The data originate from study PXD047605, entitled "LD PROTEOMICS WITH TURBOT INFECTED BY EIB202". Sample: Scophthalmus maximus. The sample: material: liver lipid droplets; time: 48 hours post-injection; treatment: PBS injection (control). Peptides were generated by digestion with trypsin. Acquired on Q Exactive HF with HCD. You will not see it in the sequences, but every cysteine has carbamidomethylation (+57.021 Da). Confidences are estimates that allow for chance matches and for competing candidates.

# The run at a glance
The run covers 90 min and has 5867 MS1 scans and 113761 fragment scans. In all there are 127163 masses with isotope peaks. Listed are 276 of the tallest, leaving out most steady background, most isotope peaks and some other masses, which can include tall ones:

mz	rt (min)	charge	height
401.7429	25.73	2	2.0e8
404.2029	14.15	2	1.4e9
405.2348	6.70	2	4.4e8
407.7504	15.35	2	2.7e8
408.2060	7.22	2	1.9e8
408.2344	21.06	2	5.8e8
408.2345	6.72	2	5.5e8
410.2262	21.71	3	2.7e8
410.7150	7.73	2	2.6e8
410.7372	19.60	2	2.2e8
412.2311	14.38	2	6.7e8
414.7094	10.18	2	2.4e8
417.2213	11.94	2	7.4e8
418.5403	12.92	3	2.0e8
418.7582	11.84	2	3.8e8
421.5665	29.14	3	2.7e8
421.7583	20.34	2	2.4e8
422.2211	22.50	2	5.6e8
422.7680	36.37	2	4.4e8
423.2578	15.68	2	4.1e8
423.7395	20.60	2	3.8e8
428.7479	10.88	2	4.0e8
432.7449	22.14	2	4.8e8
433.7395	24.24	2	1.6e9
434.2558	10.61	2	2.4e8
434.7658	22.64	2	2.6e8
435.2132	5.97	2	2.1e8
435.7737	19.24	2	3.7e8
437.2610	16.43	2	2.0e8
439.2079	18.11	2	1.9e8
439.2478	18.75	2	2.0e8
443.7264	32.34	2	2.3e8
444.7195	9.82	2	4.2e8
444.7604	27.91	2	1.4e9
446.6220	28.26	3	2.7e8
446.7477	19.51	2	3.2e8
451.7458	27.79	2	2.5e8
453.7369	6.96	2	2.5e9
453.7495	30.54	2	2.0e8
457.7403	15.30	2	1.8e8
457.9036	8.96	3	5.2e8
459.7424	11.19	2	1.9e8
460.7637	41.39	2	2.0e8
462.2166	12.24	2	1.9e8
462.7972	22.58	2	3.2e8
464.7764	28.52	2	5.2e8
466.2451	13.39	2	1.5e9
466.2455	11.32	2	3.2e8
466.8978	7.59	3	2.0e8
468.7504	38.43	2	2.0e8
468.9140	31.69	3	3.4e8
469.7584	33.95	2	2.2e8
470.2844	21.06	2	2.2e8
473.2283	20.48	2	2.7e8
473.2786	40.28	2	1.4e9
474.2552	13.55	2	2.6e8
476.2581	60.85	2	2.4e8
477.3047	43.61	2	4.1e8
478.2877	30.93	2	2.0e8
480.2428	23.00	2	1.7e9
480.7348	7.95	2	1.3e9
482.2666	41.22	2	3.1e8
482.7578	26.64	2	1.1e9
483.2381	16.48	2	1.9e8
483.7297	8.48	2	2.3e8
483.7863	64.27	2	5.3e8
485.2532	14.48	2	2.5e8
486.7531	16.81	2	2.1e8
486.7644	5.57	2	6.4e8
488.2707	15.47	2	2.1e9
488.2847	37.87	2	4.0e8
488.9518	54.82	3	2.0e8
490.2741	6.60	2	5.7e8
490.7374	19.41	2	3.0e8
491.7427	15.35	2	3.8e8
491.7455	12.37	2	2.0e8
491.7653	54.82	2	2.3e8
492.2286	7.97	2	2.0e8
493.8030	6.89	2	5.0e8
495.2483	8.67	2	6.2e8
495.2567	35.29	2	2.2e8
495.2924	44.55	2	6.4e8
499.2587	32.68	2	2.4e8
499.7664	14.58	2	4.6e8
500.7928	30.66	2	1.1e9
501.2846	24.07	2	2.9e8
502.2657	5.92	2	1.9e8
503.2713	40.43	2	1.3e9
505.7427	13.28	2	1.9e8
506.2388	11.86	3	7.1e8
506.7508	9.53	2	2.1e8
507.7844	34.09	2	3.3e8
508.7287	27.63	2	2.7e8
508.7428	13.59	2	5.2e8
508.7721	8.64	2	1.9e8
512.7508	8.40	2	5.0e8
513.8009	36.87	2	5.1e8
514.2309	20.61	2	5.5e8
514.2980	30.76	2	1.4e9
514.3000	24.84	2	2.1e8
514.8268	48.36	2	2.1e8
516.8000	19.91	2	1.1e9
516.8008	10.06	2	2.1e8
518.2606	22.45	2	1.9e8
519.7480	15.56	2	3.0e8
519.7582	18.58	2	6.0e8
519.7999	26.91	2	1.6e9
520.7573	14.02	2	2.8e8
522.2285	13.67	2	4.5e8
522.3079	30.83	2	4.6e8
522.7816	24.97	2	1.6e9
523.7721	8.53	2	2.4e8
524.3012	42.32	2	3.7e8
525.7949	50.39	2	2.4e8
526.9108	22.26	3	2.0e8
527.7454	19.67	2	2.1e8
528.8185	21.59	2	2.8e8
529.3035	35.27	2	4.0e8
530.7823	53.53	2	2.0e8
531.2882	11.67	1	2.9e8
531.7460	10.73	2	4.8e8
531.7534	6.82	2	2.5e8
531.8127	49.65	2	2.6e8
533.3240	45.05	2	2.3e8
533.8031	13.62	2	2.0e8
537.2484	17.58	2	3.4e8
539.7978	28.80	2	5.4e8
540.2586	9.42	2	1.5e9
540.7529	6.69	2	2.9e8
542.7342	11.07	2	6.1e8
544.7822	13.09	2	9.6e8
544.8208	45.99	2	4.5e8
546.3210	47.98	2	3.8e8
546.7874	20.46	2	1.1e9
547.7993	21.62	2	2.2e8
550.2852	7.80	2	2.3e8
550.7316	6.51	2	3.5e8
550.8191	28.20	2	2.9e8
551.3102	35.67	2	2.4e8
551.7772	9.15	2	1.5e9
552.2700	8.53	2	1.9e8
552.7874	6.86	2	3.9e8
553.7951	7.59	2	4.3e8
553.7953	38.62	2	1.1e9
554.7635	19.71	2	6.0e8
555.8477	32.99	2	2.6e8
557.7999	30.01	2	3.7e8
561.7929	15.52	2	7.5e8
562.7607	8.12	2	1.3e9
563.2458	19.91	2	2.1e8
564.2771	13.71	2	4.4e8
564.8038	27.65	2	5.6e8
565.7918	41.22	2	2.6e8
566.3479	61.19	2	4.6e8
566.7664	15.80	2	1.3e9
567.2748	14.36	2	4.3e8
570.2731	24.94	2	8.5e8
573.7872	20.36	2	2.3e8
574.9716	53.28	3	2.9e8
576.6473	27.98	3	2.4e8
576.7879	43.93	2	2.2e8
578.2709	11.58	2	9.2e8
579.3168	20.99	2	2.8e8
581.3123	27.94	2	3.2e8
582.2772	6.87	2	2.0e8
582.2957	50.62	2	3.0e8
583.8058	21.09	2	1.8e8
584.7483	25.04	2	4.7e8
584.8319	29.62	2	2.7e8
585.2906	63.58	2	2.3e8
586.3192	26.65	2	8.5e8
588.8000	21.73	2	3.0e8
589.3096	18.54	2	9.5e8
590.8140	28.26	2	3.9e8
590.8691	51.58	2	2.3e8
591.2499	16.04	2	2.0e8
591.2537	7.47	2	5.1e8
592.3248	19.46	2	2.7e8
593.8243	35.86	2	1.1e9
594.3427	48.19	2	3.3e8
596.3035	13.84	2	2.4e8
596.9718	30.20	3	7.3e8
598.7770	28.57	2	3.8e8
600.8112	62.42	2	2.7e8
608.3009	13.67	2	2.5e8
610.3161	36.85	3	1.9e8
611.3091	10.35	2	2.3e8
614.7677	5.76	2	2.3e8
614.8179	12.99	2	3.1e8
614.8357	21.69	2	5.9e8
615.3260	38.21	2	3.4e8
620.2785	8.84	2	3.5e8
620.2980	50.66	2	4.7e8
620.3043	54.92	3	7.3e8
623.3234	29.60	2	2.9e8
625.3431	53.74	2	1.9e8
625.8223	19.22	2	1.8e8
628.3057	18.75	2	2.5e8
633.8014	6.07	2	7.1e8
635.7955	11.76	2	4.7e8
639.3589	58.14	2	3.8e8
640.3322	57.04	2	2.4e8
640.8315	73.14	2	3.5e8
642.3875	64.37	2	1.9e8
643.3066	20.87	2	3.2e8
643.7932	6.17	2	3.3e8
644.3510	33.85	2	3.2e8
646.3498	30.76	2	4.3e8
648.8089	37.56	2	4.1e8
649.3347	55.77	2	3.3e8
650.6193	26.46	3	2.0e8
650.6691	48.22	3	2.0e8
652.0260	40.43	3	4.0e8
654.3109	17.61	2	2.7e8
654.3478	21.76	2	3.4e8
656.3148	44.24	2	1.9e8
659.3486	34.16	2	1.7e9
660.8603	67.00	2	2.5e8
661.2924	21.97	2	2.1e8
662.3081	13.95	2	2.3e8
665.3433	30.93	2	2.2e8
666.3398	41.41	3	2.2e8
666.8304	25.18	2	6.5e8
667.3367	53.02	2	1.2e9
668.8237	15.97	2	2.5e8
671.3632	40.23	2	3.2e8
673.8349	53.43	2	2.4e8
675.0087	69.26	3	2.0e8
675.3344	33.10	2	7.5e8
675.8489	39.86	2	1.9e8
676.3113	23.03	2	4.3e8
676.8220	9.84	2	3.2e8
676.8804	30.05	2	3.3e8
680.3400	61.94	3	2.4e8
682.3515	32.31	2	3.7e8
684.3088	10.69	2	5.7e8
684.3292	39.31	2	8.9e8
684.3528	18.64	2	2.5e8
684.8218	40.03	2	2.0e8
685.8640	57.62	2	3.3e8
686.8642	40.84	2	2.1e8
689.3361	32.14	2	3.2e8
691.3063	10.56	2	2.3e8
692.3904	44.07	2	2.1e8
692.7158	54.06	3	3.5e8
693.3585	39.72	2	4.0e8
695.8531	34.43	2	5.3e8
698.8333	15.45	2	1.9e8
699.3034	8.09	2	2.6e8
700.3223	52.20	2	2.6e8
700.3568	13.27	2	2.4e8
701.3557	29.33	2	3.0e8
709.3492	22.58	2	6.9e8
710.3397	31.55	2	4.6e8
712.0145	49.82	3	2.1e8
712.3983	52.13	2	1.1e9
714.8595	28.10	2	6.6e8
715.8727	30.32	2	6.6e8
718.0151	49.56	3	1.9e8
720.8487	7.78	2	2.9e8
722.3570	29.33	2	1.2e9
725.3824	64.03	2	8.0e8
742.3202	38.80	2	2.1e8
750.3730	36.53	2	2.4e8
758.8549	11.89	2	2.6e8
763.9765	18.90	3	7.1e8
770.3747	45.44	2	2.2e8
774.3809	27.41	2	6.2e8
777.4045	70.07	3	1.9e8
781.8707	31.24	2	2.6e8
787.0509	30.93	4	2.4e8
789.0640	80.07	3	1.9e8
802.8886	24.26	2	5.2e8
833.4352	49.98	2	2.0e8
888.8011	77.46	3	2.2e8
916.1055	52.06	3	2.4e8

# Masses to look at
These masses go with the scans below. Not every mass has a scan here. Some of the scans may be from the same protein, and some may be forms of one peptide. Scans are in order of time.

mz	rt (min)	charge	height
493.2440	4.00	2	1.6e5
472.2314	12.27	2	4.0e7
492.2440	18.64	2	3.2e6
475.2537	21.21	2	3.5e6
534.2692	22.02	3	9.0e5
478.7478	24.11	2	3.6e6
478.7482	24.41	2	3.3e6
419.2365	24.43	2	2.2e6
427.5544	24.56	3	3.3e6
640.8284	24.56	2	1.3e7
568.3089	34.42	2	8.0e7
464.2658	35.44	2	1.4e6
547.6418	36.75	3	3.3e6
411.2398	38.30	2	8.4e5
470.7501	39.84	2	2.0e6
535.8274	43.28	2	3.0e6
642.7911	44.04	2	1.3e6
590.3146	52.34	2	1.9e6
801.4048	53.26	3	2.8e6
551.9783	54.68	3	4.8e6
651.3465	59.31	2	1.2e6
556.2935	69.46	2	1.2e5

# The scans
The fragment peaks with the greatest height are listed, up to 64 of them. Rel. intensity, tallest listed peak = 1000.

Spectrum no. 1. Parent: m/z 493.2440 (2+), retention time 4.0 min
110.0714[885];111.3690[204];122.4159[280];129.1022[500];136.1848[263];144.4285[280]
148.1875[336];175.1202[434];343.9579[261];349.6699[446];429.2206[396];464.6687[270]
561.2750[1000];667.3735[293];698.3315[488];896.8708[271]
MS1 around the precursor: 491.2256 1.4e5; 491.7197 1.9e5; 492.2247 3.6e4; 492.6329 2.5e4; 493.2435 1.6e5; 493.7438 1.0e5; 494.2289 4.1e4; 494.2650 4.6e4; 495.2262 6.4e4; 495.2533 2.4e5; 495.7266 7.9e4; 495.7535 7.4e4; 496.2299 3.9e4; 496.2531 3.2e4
Ions assigned: nothing assigned
Candidate: no peptide assigned

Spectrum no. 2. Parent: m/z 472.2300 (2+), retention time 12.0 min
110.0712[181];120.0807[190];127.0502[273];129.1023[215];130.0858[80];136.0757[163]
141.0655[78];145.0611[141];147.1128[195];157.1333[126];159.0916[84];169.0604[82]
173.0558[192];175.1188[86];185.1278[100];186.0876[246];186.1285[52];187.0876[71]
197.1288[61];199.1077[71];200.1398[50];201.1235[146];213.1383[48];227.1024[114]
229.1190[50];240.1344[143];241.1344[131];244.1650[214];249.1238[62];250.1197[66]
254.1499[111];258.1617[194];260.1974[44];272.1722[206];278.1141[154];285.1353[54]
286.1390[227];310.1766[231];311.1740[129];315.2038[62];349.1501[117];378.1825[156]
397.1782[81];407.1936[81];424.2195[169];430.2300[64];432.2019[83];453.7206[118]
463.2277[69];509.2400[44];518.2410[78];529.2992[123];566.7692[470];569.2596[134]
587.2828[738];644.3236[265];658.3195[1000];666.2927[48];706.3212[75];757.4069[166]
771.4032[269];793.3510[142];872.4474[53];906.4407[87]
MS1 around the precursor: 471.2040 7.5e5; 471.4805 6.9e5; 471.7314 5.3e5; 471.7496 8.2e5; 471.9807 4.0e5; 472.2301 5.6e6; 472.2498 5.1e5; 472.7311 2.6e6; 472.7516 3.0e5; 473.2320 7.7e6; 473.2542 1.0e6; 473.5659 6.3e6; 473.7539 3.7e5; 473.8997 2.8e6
Ions assigned: y1 (147.1128), y2 (310.1766), y3 (424.2195), y4 (587.2828), y5 (658.3195), y6 (771.4032), b2 (173.0558), b3 (286.1390), y1-H2O (129.1023), y1-NH3 (130.0858), y3-NH3 (407.1936), a2 (145.0611), precursor-H2O^2 (463.2277), internal-AYN (349.1501), Imm-Y (136.0757)
Candidate: GDLAYNYK [very high]
From: Protein disulfide-isomerase TMX3 (F2P81_021771, A0A6A4RZU2)
Probable second peptide in the scan: ANIDVDAPK/2 at m/z 471.75, with b2 (186.0876), y2 (244.1650), y3 (315.2038), y4 (430.2300), y5 (529.2992), y6 (644.3236), y7 (757.4069)

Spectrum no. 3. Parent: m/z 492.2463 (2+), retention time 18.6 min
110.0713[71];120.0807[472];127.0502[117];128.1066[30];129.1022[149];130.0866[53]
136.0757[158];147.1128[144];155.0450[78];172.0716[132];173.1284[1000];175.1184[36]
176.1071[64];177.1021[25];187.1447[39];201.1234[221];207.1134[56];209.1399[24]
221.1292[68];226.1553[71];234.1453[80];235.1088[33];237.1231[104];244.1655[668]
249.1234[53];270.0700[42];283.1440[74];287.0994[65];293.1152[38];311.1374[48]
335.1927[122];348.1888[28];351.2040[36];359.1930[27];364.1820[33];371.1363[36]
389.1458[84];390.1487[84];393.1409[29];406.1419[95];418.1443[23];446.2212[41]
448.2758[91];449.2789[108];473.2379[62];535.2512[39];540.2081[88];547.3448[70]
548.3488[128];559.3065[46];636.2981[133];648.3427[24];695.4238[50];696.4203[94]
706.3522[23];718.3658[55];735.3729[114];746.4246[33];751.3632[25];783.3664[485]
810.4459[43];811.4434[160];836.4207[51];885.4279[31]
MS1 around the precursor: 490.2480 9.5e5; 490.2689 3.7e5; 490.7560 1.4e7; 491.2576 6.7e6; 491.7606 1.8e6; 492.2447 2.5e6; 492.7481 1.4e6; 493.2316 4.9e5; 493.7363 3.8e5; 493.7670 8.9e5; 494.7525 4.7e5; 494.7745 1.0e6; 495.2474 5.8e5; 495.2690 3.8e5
Ions assigned: y1 (147.1128), y4 (535.2512), y5 (648.3427), y6 (735.3729), y7 (836.4207), b2 (249.1234), y1-H2O (129.1022), y1-NH3 (130.0866), a2 (221.1292), Imm-F (120.0807)
Candidate: FTSLMQEK [high]
From: Putative golgin subfamily A member 2 (SMAX5B_003685, A0A2U9CFF9)
Probable second peptide in the scan: GNDFVITSK/2 at m/z 490.76, with b2 (172.0716), y2 (234.1453), b3 (287.0994), y3 (335.1927), y4 (448.2758), y5 (547.3448)

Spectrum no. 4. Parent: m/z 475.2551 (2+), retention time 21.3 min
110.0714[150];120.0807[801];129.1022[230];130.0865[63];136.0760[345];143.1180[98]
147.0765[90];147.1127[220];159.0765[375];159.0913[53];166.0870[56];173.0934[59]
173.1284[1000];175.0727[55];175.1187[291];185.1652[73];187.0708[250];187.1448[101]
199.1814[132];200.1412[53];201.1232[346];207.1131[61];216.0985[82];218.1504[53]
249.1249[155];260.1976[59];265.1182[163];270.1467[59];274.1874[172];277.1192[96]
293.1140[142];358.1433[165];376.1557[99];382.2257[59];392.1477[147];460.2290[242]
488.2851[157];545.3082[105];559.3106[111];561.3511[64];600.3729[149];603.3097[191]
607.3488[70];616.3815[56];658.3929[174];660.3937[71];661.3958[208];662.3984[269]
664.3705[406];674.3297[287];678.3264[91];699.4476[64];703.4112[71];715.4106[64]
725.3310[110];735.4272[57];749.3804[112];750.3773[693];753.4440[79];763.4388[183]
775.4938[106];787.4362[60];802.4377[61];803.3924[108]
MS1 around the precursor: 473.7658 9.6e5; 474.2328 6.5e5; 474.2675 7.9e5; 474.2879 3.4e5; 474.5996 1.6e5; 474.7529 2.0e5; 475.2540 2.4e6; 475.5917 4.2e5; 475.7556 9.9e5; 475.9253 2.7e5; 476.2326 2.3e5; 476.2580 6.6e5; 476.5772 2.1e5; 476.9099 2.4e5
Ions assigned: nothing assigned
Candidate: no peptide assigned

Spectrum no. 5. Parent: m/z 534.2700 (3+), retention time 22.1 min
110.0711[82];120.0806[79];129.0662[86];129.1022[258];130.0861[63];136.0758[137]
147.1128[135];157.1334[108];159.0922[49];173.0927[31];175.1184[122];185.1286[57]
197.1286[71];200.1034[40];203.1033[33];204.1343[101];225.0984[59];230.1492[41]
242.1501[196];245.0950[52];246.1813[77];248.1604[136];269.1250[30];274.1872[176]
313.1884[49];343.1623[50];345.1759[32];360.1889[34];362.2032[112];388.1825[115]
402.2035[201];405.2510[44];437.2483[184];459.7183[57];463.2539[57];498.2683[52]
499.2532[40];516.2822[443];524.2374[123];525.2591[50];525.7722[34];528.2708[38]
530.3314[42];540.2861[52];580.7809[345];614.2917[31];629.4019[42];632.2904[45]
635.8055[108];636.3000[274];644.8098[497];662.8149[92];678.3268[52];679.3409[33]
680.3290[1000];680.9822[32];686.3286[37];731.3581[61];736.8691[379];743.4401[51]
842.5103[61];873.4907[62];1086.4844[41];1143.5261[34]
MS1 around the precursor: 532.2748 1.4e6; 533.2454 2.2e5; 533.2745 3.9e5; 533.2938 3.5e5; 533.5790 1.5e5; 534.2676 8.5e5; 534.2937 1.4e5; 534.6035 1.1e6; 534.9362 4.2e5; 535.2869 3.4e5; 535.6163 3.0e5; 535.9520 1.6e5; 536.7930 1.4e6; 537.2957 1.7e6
Ions assigned: y1 (175.1184), y2 (274.1872), y6^2 (402.2035), y7^2 (459.7183), y8^2 (524.2374), y9^2 (580.7809), y10^2 (644.8098), y11^2 (680.3290), y12^2 (736.8691), b2 (129.0662), b3 (242.1501), b4 (313.1884), y9-NH3 (1143.5261), y10-H2O^2 (635.8055), y10-NH3^2 (636.3000), precursor-H2O^3 (528.2708), internal-AL-CO (157.1334), internal-AL (185.1286), internal-AQ (200.1034)
Candidate: GALAQLEDERDEVR [very high]
From: Putative golgin subfamily A member 2 (SMAX5B_003685, A0A2U9CFF9)

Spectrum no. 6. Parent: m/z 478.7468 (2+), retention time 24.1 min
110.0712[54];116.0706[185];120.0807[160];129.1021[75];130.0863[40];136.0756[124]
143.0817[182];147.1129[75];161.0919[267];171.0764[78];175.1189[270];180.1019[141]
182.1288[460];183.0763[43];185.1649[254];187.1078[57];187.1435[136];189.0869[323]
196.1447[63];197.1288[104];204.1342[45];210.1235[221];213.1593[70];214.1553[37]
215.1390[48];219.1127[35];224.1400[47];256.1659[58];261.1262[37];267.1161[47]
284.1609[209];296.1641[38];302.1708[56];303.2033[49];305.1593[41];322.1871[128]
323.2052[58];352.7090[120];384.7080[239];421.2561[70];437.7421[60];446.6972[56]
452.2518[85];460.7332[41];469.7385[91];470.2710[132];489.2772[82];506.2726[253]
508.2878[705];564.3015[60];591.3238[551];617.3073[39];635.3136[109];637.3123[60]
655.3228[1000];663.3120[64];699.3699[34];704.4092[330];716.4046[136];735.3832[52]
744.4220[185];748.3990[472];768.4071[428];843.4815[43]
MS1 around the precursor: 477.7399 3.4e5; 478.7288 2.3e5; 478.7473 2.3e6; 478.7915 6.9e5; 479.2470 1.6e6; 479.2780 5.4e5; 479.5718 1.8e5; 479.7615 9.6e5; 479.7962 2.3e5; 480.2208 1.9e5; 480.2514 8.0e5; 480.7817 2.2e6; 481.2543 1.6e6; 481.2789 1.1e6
Ions assigned: y1 (175.1189), y2 (322.1871), y3 (421.2561), y4 (508.2878), y5 (655.3228), y6 (768.4071), y6^2 (384.7080), b2 (189.0869), b3 (302.1708), y2-NH3 (305.1593), y5-CH4SO (591.3238), y5-H2O (637.3123), y6-CH4SO (704.4092), y6-CH4SO^2 (352.7090), b2-H2O (171.0764), b3-H2O (284.1609), a2 (161.0919), precursor-H2O^2 (469.7385), internal-SV (187.1078), internal-TI-CO (187.1435), internal-TI-H2O (197.1288), internal-TI (215.1390), internal-IM[Oxidation] (261.1262), Imm-F (120.0807)
Candidate: STIM[Oxidation]SVFR [very high]
From: Protein disulfide-isomerase TMX3 (F2P81_021771, A0A6A4RZU2)

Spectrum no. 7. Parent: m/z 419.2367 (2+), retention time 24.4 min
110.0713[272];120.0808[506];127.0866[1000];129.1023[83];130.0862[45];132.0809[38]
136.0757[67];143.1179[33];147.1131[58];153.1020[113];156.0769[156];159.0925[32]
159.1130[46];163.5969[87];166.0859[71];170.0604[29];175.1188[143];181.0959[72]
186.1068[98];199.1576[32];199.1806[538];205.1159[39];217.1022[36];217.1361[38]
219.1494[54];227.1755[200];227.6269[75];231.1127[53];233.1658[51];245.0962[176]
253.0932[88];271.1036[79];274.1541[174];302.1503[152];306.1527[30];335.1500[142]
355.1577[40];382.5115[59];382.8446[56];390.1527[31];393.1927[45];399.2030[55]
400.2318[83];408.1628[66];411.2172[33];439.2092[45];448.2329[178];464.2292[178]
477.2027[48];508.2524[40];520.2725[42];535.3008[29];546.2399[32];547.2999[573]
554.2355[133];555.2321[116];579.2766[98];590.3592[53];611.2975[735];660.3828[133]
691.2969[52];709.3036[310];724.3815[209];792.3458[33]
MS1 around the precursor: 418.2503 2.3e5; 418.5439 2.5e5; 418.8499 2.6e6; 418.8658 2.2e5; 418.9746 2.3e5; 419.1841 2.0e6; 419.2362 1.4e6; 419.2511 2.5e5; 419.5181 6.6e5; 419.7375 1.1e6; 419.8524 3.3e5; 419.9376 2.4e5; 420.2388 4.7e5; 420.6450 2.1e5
Ions assigned: y1 (175.1188), y3 (393.1927), y4 (464.2292), y5 (611.2975), y5^2 (306.1527), y6 (724.3815), b2 (227.1755), y4-CH4SO (400.2318), y5-CH4SO (547.2999), y5-CH4SO^2 (274.1541), y6-CH4SO (660.3828), a2 (199.1806), Imm-F (120.0808)
Candidate: ILFAM[Oxidation]AR [high]; or IIFAM[Oxidation]AR [very low]
The I/L forms fit the peaks equally well.
From: Cationic amino acid transporter 2 (F2P81_007866, A0A6A4T9F3)

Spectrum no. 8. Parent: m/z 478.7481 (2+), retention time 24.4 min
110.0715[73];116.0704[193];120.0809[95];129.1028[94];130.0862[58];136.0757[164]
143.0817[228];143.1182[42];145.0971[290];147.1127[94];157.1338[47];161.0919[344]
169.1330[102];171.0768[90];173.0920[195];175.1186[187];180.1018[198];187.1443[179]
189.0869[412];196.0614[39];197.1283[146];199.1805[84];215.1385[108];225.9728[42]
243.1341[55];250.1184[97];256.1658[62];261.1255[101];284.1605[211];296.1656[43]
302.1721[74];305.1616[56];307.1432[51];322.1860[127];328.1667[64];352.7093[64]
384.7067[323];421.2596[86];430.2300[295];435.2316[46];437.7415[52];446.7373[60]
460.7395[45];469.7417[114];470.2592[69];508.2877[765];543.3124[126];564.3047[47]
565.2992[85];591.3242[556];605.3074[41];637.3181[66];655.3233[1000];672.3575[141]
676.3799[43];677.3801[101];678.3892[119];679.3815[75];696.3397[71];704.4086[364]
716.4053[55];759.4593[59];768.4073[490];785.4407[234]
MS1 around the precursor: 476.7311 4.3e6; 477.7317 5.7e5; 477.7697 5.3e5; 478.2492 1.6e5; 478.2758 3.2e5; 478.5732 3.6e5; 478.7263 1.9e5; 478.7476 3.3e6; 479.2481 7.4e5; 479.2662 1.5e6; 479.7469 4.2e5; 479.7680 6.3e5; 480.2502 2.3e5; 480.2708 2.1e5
The same precursor as scan 6 and at about the same time. The peaks in common include that scan's b3, y1, y2, y3, y4, y5, y6 and y6^2.
Ions assigned: y1 (175.1186), y2 (322.1860), y3 (421.2596), y4 (508.2877), y5 (655.3233), y5^2 (328.1667), y6 (768.4073), y6^2 (384.7067), y7^2 (435.2316), b2 (189.0869), b3 (302.1721), y2-NH3 (305.1616), y5-CH4SO (591.3242), y5-H2O (637.3181), y5-CH4SO^2 (296.1656), y6-CH4SO (704.4086), y6-CH4SO^2 (352.7093), b2-H2O (171.0768), b3-H2O (284.1605), a2 (161.0919), precursor-H2O^2 (469.7417), internal-TI-CO (187.1443), internal-TI-H2O (197.1283), internal-TI (215.1385), internal-IM[Oxidation] (261.1255), Imm-F (120.0809)
Candidate: STIM[Oxidation]SVFR [very high]
From: Protein disulfide-isomerase TMX3 (F2P81_021771, A0A6A4RZU2)
Probable second peptide in the scan: TALEIPGEK/2 at m/z 479.27, with y1 (147.1127), b2 (173.0920), y4 (430.2300), y5 (543.3124), y6 (672.3575), y7 (785.4407)

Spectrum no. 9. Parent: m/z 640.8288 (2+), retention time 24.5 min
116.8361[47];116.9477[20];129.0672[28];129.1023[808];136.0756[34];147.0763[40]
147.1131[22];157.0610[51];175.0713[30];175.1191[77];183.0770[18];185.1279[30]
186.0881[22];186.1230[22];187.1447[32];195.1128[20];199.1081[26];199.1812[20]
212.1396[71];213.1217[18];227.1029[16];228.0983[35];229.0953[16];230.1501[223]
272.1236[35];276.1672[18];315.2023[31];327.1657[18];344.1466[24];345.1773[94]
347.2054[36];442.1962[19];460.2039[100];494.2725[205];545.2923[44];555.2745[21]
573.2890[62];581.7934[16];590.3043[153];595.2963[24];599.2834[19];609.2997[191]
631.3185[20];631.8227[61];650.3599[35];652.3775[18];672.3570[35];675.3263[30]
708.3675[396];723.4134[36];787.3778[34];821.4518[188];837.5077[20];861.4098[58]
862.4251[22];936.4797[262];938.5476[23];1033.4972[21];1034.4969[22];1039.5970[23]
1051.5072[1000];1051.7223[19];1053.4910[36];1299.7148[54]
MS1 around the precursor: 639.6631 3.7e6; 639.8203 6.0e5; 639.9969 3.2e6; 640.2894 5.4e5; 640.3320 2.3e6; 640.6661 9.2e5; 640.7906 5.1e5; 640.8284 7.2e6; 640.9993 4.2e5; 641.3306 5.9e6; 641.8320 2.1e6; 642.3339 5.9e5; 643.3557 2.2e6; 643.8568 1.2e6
Ions assigned: y1 (175.1191), y2 (276.1672), y3 (347.2054), y4 (494.2725), y5 (609.2997), y6 (708.3675), y7 (821.4518), y8 (936.4797), y9 (1051.5072), y10^2 (590.3043), b2 (230.1501), b3 (345.1773), b4 (460.2039), b5 (573.2890), b6 (672.3570), b7 (787.3778), y9-H2O (1033.4972), y10-NH3^2 (581.7934), b2-H2O (212.1396), b2-NH3 (213.1217), b3-H2O (327.1657), b4-H2O (442.1962), b5-H2O (555.2745), a5 (545.2923), precursor-H2O^2 (631.8227), internal-DDI (344.1466), y9-H2O M+1 (1034.4969)
Candidate: TKDDIVDFATR [very high]
From: Protein disulfide-isomerase TMX3 (F2P81_021771, A0A6A4RZU2)

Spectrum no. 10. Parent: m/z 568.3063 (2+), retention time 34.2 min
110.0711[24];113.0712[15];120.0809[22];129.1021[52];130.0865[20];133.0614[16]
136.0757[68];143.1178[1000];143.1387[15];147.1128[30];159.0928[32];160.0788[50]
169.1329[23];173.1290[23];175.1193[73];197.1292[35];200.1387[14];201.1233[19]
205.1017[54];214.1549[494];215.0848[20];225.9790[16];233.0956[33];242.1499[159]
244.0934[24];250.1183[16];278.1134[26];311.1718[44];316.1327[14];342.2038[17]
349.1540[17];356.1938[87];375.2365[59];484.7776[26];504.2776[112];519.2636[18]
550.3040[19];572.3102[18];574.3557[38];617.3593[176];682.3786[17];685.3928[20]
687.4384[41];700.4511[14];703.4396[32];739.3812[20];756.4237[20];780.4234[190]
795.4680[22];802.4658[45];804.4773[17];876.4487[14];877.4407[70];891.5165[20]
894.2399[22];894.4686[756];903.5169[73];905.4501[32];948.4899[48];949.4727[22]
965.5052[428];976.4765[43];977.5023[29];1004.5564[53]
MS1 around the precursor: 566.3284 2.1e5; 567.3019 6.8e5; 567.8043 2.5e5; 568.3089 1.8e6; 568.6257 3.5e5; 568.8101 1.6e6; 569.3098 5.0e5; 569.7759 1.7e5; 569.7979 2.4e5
Ions assigned: y1 (147.1128), y6 (574.3557), y7 (687.4384), y8 (802.4658), y9 (903.5169), y10 (1004.5564), b2 (233.0956), y1-H2O (129.1021), y1-NH3 (130.0865), y2-H2O (200.1387), y2-NH3 (201.1233), b2-H2O (215.0848), b3-H2O (316.1327), a2 (205.1017)
Candidate: MTTDLATALAK [high]
From: Uncharacterized protein (F2P81_025573, A0A6A4RUE3)

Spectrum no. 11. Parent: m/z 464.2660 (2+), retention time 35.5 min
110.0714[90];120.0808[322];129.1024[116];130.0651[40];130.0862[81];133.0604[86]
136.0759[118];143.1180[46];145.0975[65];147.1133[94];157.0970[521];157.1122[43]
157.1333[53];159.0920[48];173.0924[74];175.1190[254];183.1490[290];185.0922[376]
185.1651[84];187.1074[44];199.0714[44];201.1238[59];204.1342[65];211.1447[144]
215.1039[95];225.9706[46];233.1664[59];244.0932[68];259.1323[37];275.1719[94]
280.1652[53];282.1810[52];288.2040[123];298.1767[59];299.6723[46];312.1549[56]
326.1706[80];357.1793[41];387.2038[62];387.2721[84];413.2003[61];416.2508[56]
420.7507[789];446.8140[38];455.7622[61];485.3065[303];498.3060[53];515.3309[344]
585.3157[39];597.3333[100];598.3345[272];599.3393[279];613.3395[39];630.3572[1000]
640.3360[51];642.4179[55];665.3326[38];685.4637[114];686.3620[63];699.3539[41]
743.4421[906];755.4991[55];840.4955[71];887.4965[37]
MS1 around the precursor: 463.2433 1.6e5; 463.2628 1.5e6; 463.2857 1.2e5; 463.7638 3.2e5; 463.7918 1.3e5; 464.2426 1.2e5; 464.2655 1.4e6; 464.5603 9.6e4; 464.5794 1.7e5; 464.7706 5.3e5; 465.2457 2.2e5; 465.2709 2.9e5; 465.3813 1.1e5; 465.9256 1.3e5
Ions assigned: y1 (175.1190), y2 (288.2040), y3 (387.2721), y4 (515.3309), y5 (630.3572), y6 (743.4421), y7 (840.4955), y7^2 (420.7507), b2 (185.0922), b3 (298.1767), b4 (413.2003), b6 (640.3360), y4-NH3 (498.3060), b3-H2O (280.1652), a2 (157.0970), internal-PL-CO (183.1490), internal-PL (211.1447), internal-DQ (244.0932), internal-PLD (326.1706), internal-LDQ (357.1793)
Candidate: SPLDQVLR [very high]
From: Protein disulfide-isomerase TMX3 (F2P81_021771, A0A6A4RZU2)

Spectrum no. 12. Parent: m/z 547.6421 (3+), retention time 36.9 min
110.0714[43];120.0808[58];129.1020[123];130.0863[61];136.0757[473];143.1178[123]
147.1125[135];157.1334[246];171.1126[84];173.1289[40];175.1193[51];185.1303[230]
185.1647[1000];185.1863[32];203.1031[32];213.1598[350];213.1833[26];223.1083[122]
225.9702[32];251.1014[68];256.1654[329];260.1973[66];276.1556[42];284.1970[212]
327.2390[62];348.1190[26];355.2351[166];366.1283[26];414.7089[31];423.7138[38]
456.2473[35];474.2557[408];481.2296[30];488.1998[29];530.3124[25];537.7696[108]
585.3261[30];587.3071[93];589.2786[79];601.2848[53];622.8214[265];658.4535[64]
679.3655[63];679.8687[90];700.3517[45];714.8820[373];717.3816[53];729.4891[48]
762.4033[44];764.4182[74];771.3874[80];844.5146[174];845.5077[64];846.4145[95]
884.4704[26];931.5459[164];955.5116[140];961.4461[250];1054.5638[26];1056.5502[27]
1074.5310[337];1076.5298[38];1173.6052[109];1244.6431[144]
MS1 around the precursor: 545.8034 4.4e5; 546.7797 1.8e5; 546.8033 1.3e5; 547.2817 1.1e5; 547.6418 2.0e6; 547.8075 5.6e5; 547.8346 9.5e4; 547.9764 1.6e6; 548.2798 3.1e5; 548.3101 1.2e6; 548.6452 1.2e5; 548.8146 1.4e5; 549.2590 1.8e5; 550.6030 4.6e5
Ions assigned: y1 (147.1125), y2 (276.1556), y4 (474.2557), y5 (589.2786), y6 (717.3816), y7 (846.4145), y7^2 (423.7138), y8 (961.4461), y8^2 (481.2296), y9 (1074.5310), y9^2 (537.7696), y10 (1173.6052), y10^2 (587.3071), y11 (1244.6431), y11^2 (622.8214), y12^2 (679.3655), y13^2 (714.8820), y14^2 (764.4182), b2 (213.1598), b3 (284.1970), y1-H2O (129.1020), y1-NH3 (130.0863), y4-H2O (456.2473), y6-NH3 (700.3517), y7-H2O^2 (414.7089), a2 (185.1647), internal-VA-CO (143.1178), internal-AI-CO (157.1334), internal-VA (171.1126), internal-AI (185.1303), internal-AIA (256.1654), internal-VAIA (355.2351), internal-DEKD (488.1998), y12^2 M+1 (679.8687)
Candidate: LVAIAVIDEKDPTEK [very high]
From: Protein disulfide-isomerase TMX3 (F2P81_021771, A0A6A4RZU2)
Probable second peptide in the scan: YSDAATLLIK/2 at m/z 547.81, with b2 (251.1014), y2 (260.1973), b3 (366.1283), y6 (658.4535), y7 (729.4891), y8 (844.5146), y9 (931.5459)

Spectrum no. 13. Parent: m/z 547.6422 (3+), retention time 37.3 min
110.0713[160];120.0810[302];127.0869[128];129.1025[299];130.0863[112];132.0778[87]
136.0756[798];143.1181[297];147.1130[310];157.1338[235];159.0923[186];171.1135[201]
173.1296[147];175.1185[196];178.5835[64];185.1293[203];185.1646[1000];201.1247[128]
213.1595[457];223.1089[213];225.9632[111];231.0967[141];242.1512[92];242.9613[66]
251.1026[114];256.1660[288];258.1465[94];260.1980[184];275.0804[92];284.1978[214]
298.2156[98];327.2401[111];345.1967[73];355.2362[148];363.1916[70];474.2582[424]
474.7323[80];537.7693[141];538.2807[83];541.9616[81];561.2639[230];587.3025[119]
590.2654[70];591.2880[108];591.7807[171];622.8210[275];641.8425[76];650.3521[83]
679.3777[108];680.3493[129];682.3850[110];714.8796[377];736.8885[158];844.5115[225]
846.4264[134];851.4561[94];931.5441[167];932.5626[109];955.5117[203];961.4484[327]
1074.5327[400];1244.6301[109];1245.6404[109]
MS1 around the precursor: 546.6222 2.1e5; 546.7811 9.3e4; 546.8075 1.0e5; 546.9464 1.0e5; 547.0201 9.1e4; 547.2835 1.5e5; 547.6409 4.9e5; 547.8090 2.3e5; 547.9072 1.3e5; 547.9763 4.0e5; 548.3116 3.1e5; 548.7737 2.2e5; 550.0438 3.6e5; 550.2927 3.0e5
The same precursor as scan 12 and at about the same time. Shared peaks include that scan's y8, y9, y9^2, y10^2, y11, y11^2, y12^2 and y13^2.
Ions assigned: y1 (147.1130), y4 (474.2582), y7 (846.4264), y8 (961.4484), y9 (1074.5327), y9^2 (537.7693), y10^2 (587.3025), y11 (1244.6301), y11^2 (622.8210), y12^2 (679.3777), y13^2 (714.8796), b2 (213.1595), b3 (284.1978), y1-H2O (129.1025), y1-NH3 (130.0863), y2-H2O (258.1465), a2 (185.1646), precursor-NH3^3 (541.9616), internal-AIA (256.1660), internal-VAIA (355.2362), y11 M+1 (1245.6404)
Candidate: LVAIAVIDEKDPTEK [very high]
From: Protein disulfide-isomerase TMX3 (F2P81_021771, A0A6A4RZU2)

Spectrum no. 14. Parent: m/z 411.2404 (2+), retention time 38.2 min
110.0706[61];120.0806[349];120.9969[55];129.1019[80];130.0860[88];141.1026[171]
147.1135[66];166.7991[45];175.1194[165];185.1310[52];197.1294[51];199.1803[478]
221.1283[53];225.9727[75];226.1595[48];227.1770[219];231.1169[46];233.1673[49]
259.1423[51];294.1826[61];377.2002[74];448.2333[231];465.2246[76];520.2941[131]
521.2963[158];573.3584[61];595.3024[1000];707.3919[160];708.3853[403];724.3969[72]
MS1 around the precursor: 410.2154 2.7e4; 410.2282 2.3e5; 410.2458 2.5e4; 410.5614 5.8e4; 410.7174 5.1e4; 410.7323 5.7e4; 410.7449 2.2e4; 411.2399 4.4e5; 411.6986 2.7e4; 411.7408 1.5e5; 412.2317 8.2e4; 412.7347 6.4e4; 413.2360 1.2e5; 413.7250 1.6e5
Compared with scan 7, this peptide measures about 15.99 Da lighter. The peaks in common include scan 7's b2 and y1. Moved by the same mass: scan 7's y3 to 377.2002, y4 to 448.2333, y5 to 595.3024, y6 to 708.3853.
Ions assigned: y1 (175.1194), y3 (377.2002), y4 (448.2333), y5 (595.3024), y6 (708.3853), b2 (227.1770), a2 (199.1803), Imm-F (120.0806)
Candidate: ILFAMAR [high]; or IIFAMAR [very low]
The I/L forms fit the peaks equally well.
From: Cationic amino acid transporter 2 (F2P81_007866, A0A6A4T9F3)

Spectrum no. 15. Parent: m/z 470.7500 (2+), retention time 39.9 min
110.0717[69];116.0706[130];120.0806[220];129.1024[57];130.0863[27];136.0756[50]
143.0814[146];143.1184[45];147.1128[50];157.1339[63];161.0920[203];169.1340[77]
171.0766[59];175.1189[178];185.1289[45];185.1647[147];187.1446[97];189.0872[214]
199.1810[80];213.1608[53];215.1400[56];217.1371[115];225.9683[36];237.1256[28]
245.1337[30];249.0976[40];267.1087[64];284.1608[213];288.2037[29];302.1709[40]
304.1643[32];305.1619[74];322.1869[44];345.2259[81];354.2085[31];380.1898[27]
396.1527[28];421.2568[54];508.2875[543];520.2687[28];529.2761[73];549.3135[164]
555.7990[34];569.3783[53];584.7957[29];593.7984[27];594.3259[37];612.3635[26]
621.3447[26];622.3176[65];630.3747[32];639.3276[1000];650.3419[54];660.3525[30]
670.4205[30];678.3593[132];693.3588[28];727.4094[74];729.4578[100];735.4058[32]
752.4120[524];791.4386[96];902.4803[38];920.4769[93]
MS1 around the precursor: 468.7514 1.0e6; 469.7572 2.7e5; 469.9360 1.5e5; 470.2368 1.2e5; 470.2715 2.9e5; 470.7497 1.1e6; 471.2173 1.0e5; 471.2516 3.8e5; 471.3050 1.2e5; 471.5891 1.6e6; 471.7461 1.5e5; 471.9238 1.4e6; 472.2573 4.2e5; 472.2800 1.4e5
Relative to scan 6, the neutral mass is about 15.99 Da lighter. Shared peaks include that scan's b2, b3, y1, y2, y3 and y4. Moved by the same mass: scan 6's y5 to 639.3276, y6 to 752.4120.
Ions assigned: y1 (175.1189), y2 (322.1869), y3 (421.2568), y4 (508.2875), y5 (639.3276), y6 (752.4120), b2 (189.0872), b3 (302.1709), y2-NH3 (305.1619), b2-H2O (171.0766), b3-H2O (284.1608), a2 (161.0920), internal-TI-CO (187.1446), internal-TI (215.1400), internal-IM-CO (217.1371), internal-IM (245.1337), Imm-F (120.0806)
Candidate: STIMSVFR [very high]
From: Protein disulfide-isomerase TMX3 (F2P81_021771, A0A6A4RZU2)

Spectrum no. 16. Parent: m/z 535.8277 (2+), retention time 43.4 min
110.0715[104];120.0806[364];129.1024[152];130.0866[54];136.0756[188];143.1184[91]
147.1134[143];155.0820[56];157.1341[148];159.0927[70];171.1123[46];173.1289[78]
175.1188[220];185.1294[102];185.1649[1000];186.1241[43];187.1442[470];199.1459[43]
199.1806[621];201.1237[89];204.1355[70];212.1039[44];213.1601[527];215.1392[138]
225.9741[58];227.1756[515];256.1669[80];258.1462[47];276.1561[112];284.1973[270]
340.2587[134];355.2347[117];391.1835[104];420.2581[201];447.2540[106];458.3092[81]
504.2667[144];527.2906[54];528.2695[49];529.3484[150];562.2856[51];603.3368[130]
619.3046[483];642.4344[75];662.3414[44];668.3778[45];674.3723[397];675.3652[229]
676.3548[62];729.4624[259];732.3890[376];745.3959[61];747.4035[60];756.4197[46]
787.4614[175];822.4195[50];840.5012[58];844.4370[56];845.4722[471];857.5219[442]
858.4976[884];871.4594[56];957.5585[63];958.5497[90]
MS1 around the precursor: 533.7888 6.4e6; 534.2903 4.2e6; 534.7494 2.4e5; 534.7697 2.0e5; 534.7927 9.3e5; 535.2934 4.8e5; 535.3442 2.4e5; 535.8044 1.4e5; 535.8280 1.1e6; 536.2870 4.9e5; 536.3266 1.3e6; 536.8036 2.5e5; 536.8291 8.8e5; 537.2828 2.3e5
Against scan 12, the neutral mass is about 570.26 Da lighter. Recurring here: that scan's b2, b3, y1 and y2. Shifted by that mass: scan 12's y8 to 391.1835 (y3 here), y9 to 504.2667 (y4 here), y10 to 603.3368 (y5 here), y11 to 674.3723 (y6 here).
Ions assigned: y1 (147.1134), y2 (276.1561), y3 (391.1835), y4 (504.2667), y5 (603.3368), y6 (674.3723), y7 (787.4614), y8 (858.4976), y9 (957.5585), b2 (213.1601), b3 (284.1973), y1-H2O (129.1024), y1-NH3 (130.0866), y2-H2O (258.1462), a2 (185.1649), internal-AIA (256.1669), internal-VAIA (355.2347)
Candidate: LVAIAVIDEK [very high]
From: Protein disulfide-isomerase TMX3 (F2P81_021771, A0A6A4RZU2)

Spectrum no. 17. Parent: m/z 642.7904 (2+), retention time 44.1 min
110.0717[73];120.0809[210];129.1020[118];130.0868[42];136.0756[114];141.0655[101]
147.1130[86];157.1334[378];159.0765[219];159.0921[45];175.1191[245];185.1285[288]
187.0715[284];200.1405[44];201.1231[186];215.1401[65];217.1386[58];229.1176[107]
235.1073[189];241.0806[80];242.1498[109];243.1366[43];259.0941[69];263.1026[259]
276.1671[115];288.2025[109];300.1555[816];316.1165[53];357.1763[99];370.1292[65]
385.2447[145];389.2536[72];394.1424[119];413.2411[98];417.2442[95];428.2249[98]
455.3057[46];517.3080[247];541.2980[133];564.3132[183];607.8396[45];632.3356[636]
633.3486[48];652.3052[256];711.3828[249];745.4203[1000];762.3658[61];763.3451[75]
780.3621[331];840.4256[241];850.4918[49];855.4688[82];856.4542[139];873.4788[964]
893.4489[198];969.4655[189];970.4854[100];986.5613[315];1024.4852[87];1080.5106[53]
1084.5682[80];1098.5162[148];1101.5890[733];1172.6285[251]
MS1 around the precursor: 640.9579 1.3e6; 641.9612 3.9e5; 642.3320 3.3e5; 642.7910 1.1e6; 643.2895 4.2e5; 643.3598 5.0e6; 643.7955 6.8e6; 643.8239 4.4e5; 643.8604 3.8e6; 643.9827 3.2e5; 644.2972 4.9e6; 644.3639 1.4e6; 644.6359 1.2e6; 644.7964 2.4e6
Ions assigned: y1 (175.1191), y2 (288.2025), y3 (417.2442), y4 (564.3132), y5 (711.3828), y6 (840.4256), y7 (969.4655), y8 (1098.5162), b2 (187.0715), b3 (316.1165), y8-H2O (1080.5106), a2 (159.0765), Imm-F (120.0809)
Candidate: GEEEEFFEIR [very high]
From: Protein disulfide-isomerase TMX3 (F2P81_021771, A0A6A4RZU2)
Probable second peptide in the scan: LADLQIDQLTR/2 at m/z 643.36, with b2 (185.1285), y2 (276.1671), b3 (300.1555), y3 (389.2536), b4 (413.2411), y4 (517.3080), b5 (541.2980), y5 (632.3356), y6 (745.4203), y7 (873.4788), y8 (986.5613), y9 (1101.5890), y10 (1172.6285)

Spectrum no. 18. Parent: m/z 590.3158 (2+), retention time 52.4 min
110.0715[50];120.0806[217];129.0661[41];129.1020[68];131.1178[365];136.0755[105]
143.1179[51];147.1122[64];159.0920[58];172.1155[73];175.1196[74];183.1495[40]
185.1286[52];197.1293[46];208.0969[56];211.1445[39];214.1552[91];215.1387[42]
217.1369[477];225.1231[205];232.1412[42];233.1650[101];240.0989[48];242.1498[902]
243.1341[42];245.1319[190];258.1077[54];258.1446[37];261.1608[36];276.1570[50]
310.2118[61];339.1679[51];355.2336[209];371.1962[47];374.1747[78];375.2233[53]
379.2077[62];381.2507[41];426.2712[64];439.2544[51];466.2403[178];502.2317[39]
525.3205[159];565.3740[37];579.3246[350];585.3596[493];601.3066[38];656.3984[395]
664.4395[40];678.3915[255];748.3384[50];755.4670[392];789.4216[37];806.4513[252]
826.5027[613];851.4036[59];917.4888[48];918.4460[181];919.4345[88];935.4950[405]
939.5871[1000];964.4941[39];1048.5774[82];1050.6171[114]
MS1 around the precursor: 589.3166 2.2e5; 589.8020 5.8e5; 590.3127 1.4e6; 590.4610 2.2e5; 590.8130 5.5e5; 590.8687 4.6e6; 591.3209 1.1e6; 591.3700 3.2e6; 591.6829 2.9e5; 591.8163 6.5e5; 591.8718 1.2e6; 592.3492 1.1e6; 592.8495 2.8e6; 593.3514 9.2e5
Ions assigned: y1 (175.1196), y2 (232.1412), y3 (379.2077), y4 (466.2403), y5 (579.3246), y6 (678.3915), y7 (806.4513), y8 (935.4950), y9 (1048.5774), b2 (245.1319), b3 (374.1747), b4 (502.2317), b5 (601.3066), y7-NH3 (789.4216), y8-H2O (917.4888), a2 (217.1369), Imm-F (120.0806)
Candidate: MLEQVLSFGR [very high]
From: Cationic amino acid transporter 2 (F2P81_007866, A0A6A4T9F3)
Probable second peptide in the scan: LQLAVAPLVEK/2 at m/z 590.87, with y1 (147.1122), b2 (242.1498), y2 (276.1570), b3 (355.2336), y3 (375.2233), b4 (426.2712), y5 (585.3596), y6 (656.3984), y7 (755.4670), y8 (826.5027), y9 (939.5871)

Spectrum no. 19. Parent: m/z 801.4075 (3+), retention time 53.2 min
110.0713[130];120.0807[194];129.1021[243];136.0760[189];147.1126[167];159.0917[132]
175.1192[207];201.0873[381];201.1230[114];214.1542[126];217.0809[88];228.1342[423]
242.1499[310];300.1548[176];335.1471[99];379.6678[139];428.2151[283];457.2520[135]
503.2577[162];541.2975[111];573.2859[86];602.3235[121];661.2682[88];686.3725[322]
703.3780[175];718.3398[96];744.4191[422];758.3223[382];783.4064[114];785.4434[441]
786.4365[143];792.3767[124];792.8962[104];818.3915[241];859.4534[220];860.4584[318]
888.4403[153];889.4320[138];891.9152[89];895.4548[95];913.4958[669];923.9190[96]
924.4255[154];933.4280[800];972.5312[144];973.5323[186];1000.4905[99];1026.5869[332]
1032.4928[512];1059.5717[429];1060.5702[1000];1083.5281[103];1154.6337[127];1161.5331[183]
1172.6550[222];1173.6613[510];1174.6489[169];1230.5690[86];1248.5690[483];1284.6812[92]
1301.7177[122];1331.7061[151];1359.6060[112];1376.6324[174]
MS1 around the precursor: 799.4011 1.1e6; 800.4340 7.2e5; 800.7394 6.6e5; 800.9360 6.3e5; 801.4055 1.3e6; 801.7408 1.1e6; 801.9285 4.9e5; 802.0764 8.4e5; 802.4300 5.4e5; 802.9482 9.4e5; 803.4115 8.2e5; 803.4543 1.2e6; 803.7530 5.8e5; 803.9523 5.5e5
Ions assigned: y1 (175.1192), y4 (503.2577), y5 (602.3235), y6 (703.3780), y7 (818.3915), y8 (933.4280), y9 (1032.4928), y10 (1161.5331), y11 (1248.5690), y12 (1376.6324), b5 (573.2859), b6 (686.3725), b7 (785.4434), b8 (913.4958), b8^2 (457.2520), b9 (1026.5869), b10 (1154.6337), b14^2 (792.8962), y11-H2O (1230.5690), y12-NH3 (1359.6060)
Candidate: KLESDLVQIQSEVDDTVQEAR [very high]
From: Uncharacterized protein (F2P81_025573, A0A6A4RUE3)
Probable second peptide in the scan: AEVQISIDANEAIVK/2 at m/z 800.43, with y1 (147.1126), b2 (201.0873), b3 (300.1548), b4 (428.2151), b5 (541.2975), y7 (744.4191), y8 (859.4534), y9 (972.5312), y10 (1059.5717), y11 (1172.6550)

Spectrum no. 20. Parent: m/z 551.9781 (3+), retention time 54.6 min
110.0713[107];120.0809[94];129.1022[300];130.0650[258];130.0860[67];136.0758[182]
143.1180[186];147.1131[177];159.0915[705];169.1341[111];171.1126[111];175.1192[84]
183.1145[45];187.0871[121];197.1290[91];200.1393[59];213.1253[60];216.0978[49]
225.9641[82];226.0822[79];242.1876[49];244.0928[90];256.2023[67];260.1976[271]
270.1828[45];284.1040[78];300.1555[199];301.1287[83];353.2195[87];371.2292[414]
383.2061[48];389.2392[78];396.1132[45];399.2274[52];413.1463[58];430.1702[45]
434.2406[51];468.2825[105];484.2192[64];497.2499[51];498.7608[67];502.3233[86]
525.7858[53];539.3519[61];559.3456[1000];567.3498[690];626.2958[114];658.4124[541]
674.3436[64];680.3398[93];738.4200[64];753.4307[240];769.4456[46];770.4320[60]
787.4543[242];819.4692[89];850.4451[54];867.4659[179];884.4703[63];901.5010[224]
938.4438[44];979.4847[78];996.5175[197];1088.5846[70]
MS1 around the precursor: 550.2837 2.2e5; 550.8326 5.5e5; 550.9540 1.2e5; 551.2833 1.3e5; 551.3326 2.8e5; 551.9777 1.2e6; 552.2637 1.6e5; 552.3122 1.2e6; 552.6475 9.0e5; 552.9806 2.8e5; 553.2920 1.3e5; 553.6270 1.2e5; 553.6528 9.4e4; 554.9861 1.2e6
Ions assigned: y1 (147.1131), y2 (260.1976), y3 (389.2392), y4 (502.3233), y5 (559.3456), y6 (658.4124), y7 (787.4543), y8 (901.5010), b2 (242.1876), b3 (371.2292), b4 (468.2825), b5 (567.3498), b6 (753.4307), b7 (867.4659), b7^2 (434.2406), b8 (996.5175), b8^2 (498.7608), y1-H2O (129.1022), y1-NH3 (130.0860), y7-H2O (769.4456), y7-NH3 (770.4320), y8-NH3 (884.4703), b3-H2O (353.2195), b7-NH3 (850.4451), b8-NH3 (979.4847), a5 (539.3519), internal-GL-CO (143.1180), internal-PV-CO (169.1341), internal-GL (171.1126), internal-PV (197.1290), internal-NE-CO (216.0978), internal-NE-H2O (226.0822), internal-NE (244.0928), internal-VGL (270.1828), internal-GLE (300.1555), internal-WN (301.1287), internal-PVW (383.2061), internal-EVGL (399.2274), internal-WNE (430.1702), internal-PVWN (497.2499), internal-PVWNE (626.2958), Imm-W (159.0915)
Candidate: KLEPVWNEVGLELK [very high]
From: Protein disulfide-isomerase TMX3 (F2P81_021771, A0A6A4RZU2)

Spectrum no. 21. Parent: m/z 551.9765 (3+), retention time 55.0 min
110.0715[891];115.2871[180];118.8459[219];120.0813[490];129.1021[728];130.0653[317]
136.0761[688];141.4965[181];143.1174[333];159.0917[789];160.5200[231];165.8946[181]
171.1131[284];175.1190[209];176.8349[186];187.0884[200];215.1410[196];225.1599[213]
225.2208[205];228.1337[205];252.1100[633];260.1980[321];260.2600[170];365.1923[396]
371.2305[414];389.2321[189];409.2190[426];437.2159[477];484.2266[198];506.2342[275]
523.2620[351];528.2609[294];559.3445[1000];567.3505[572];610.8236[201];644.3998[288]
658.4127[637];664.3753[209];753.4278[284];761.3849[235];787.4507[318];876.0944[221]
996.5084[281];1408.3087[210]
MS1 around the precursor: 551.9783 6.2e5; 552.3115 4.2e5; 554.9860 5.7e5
The same precursor as scan 20 and at about the same time. The peaks in common include scan 20's b5, b6, b8, y2, y3, y5, y6 and y7.
Ions assigned: y2 (260.1980), y3 (389.2321), y5 (559.3445), y6 (658.4127), y7 (787.4507), b3 (371.2305), b5 (567.3505), b6 (753.4278), b8 (996.5084), y1-H2O (129.1021), b2-NH3 (225.1599), Imm-W (159.0917)
Candidate: KLEPVWNEVGLELK [very high]
From: Protein disulfide-isomerase TMX3 (F2P81_021771, A0A6A4RZU2)

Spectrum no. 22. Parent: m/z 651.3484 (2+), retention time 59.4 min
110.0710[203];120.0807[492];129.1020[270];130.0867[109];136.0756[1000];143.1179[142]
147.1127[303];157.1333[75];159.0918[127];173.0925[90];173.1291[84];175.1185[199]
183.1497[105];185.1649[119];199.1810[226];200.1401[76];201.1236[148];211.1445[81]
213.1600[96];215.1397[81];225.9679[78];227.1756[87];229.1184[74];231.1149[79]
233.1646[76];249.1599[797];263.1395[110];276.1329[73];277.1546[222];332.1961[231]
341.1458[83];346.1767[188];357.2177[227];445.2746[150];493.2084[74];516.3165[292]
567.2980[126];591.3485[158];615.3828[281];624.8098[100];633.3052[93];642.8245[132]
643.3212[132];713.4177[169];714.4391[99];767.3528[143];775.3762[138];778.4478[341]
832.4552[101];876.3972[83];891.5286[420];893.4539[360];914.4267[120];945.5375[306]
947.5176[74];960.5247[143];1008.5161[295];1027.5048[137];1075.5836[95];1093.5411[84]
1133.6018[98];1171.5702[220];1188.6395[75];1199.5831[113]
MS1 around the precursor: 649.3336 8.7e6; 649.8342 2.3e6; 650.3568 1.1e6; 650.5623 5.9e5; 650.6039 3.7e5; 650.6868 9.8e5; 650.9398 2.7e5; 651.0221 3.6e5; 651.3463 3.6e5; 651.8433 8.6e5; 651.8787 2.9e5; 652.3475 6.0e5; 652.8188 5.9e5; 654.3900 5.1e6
Ions assigned: nothing assigned
Candidate: unassigned

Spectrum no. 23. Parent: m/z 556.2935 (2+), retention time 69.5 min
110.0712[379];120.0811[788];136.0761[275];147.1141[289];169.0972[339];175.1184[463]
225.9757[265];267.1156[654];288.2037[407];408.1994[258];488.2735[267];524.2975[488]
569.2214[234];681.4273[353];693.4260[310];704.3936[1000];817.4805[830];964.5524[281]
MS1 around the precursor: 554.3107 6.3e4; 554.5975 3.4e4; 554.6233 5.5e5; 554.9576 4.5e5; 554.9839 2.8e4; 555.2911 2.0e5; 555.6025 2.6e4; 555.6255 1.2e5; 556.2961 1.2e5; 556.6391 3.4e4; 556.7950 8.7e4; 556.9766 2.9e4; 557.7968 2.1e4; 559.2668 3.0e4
Ions assigned: y1 (175.1184), y2 (288.2037), y5 (704.3936), y6 (817.4805), y7 (964.5524), b3 (408.1994), a2 (267.1156), precursor-CH4SO^2 (524.2975), Imm-F (120.0811)
Candidate: M[Oxidation]FLWMVIR [very high]
From: Uncharacterized protein (F2P81_025573, A0A6A4RUE3)

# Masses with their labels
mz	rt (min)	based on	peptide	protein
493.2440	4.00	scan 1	unlabelled	-
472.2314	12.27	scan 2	GDLAYNYK	Protein disulfide-isomerase TMX3 (A0A6A4RZU2)
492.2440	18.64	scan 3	FTSLMQEK	Putative golgin subfamily A member 2 (A0A2U9CFF9)
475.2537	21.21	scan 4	unlabelled	-
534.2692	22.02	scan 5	GALAQLEDERDEVR	Putative golgin subfamily A member 2 (A0A2U9CFF9)
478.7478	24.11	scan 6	STIM[Oxidation]SVFR	Protein disulfide-isomerase TMX3 (A0A6A4RZU2)
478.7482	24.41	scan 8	STIM[Oxidation]SVFR	Protein disulfide-isomerase TMX3 (A0A6A4RZU2)
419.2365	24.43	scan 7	ILFAM[Oxidation]AR	Cationic amino acid transporter 2 (A0A6A4T9F3)
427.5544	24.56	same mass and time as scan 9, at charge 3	TKDDIVDFATR	Protein disulfide-isomerase TMX3 (A0A6A4RZU2)
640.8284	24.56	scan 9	TKDDIVDFATR	Protein disulfide-isomerase TMX3 (A0A6A4RZU2)
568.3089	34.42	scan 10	MTTDLATALAK	Uncharacterized protein (A0A6A4RUE3)
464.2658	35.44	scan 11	SPLDQVLR	Protein disulfide-isomerase TMX3 (A0A6A4RZU2)
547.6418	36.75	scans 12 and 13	LVAIAVIDEKDPTEK	Protein disulfide-isomerase TMX3 (A0A6A4RZU2)
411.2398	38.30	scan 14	ILFAMAR	Cationic amino acid transporter 2 (A0A6A4T9F3)
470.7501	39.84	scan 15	STIMSVFR	Protein disulfide-isomerase TMX3 (A0A6A4RZU2)
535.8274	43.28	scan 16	LVAIAVIDEK	Protein disulfide-isomerase TMX3 (A0A6A4RZU2)
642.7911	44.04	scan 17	GEEEEFFEIR	Protein disulfide-isomerase TMX3 (A0A6A4RZU2)
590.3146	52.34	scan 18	MLEQVLSFGR	Cationic amino acid transporter 2 (A0A6A4T9F3)
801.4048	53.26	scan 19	KLESDLVQIQSEVDDTVQEAR	Uncharacterized protein (A0A6A4RUE3)
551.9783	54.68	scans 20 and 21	KLEPVWNEVGLELK	Protein disulfide-isomerase TMX3 (A0A6A4RZU2)
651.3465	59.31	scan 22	unlabelled	-
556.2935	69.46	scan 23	M[Oxidation]FLWMVIR	Uncharacterized protein (A0A6A4RUE3)

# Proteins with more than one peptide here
- Scans 2, 6, 8, 9, 11, 12, 13, 15, 16, 17, 20 and 21: 8 peptides of Protein disulfide-isomerase TMX3 (F2P81_021771, A0A6A4RZU2). These scans cover residues 33-42, 130-137, 299-312, 348-355, 359-369, 489-503 and 606-613 of its 699 residues.
- Scans 3 and 5: 2 peptides of Putative golgin subfamily A member 2 (SMAX5B_003685, A0A2U9CFF9). These scans cover residues 769-782 and 848-855 of its 1071 residues.
- Scans 7, 14 and 18: 2 peptides of Cationic amino acid transporter 2 (F2P81_007866, A0A6A4T9F3). These scans cover residues 10-19 and 371-377 of its 663 residues.
- Scans 10, 19 and 23: 3 peptides of Uncharacterized protein (F2P81_025573, A0A6A4RUE3). These scans cover residues 437-444, 858-868 and 1728-1748 of its 1934 residues.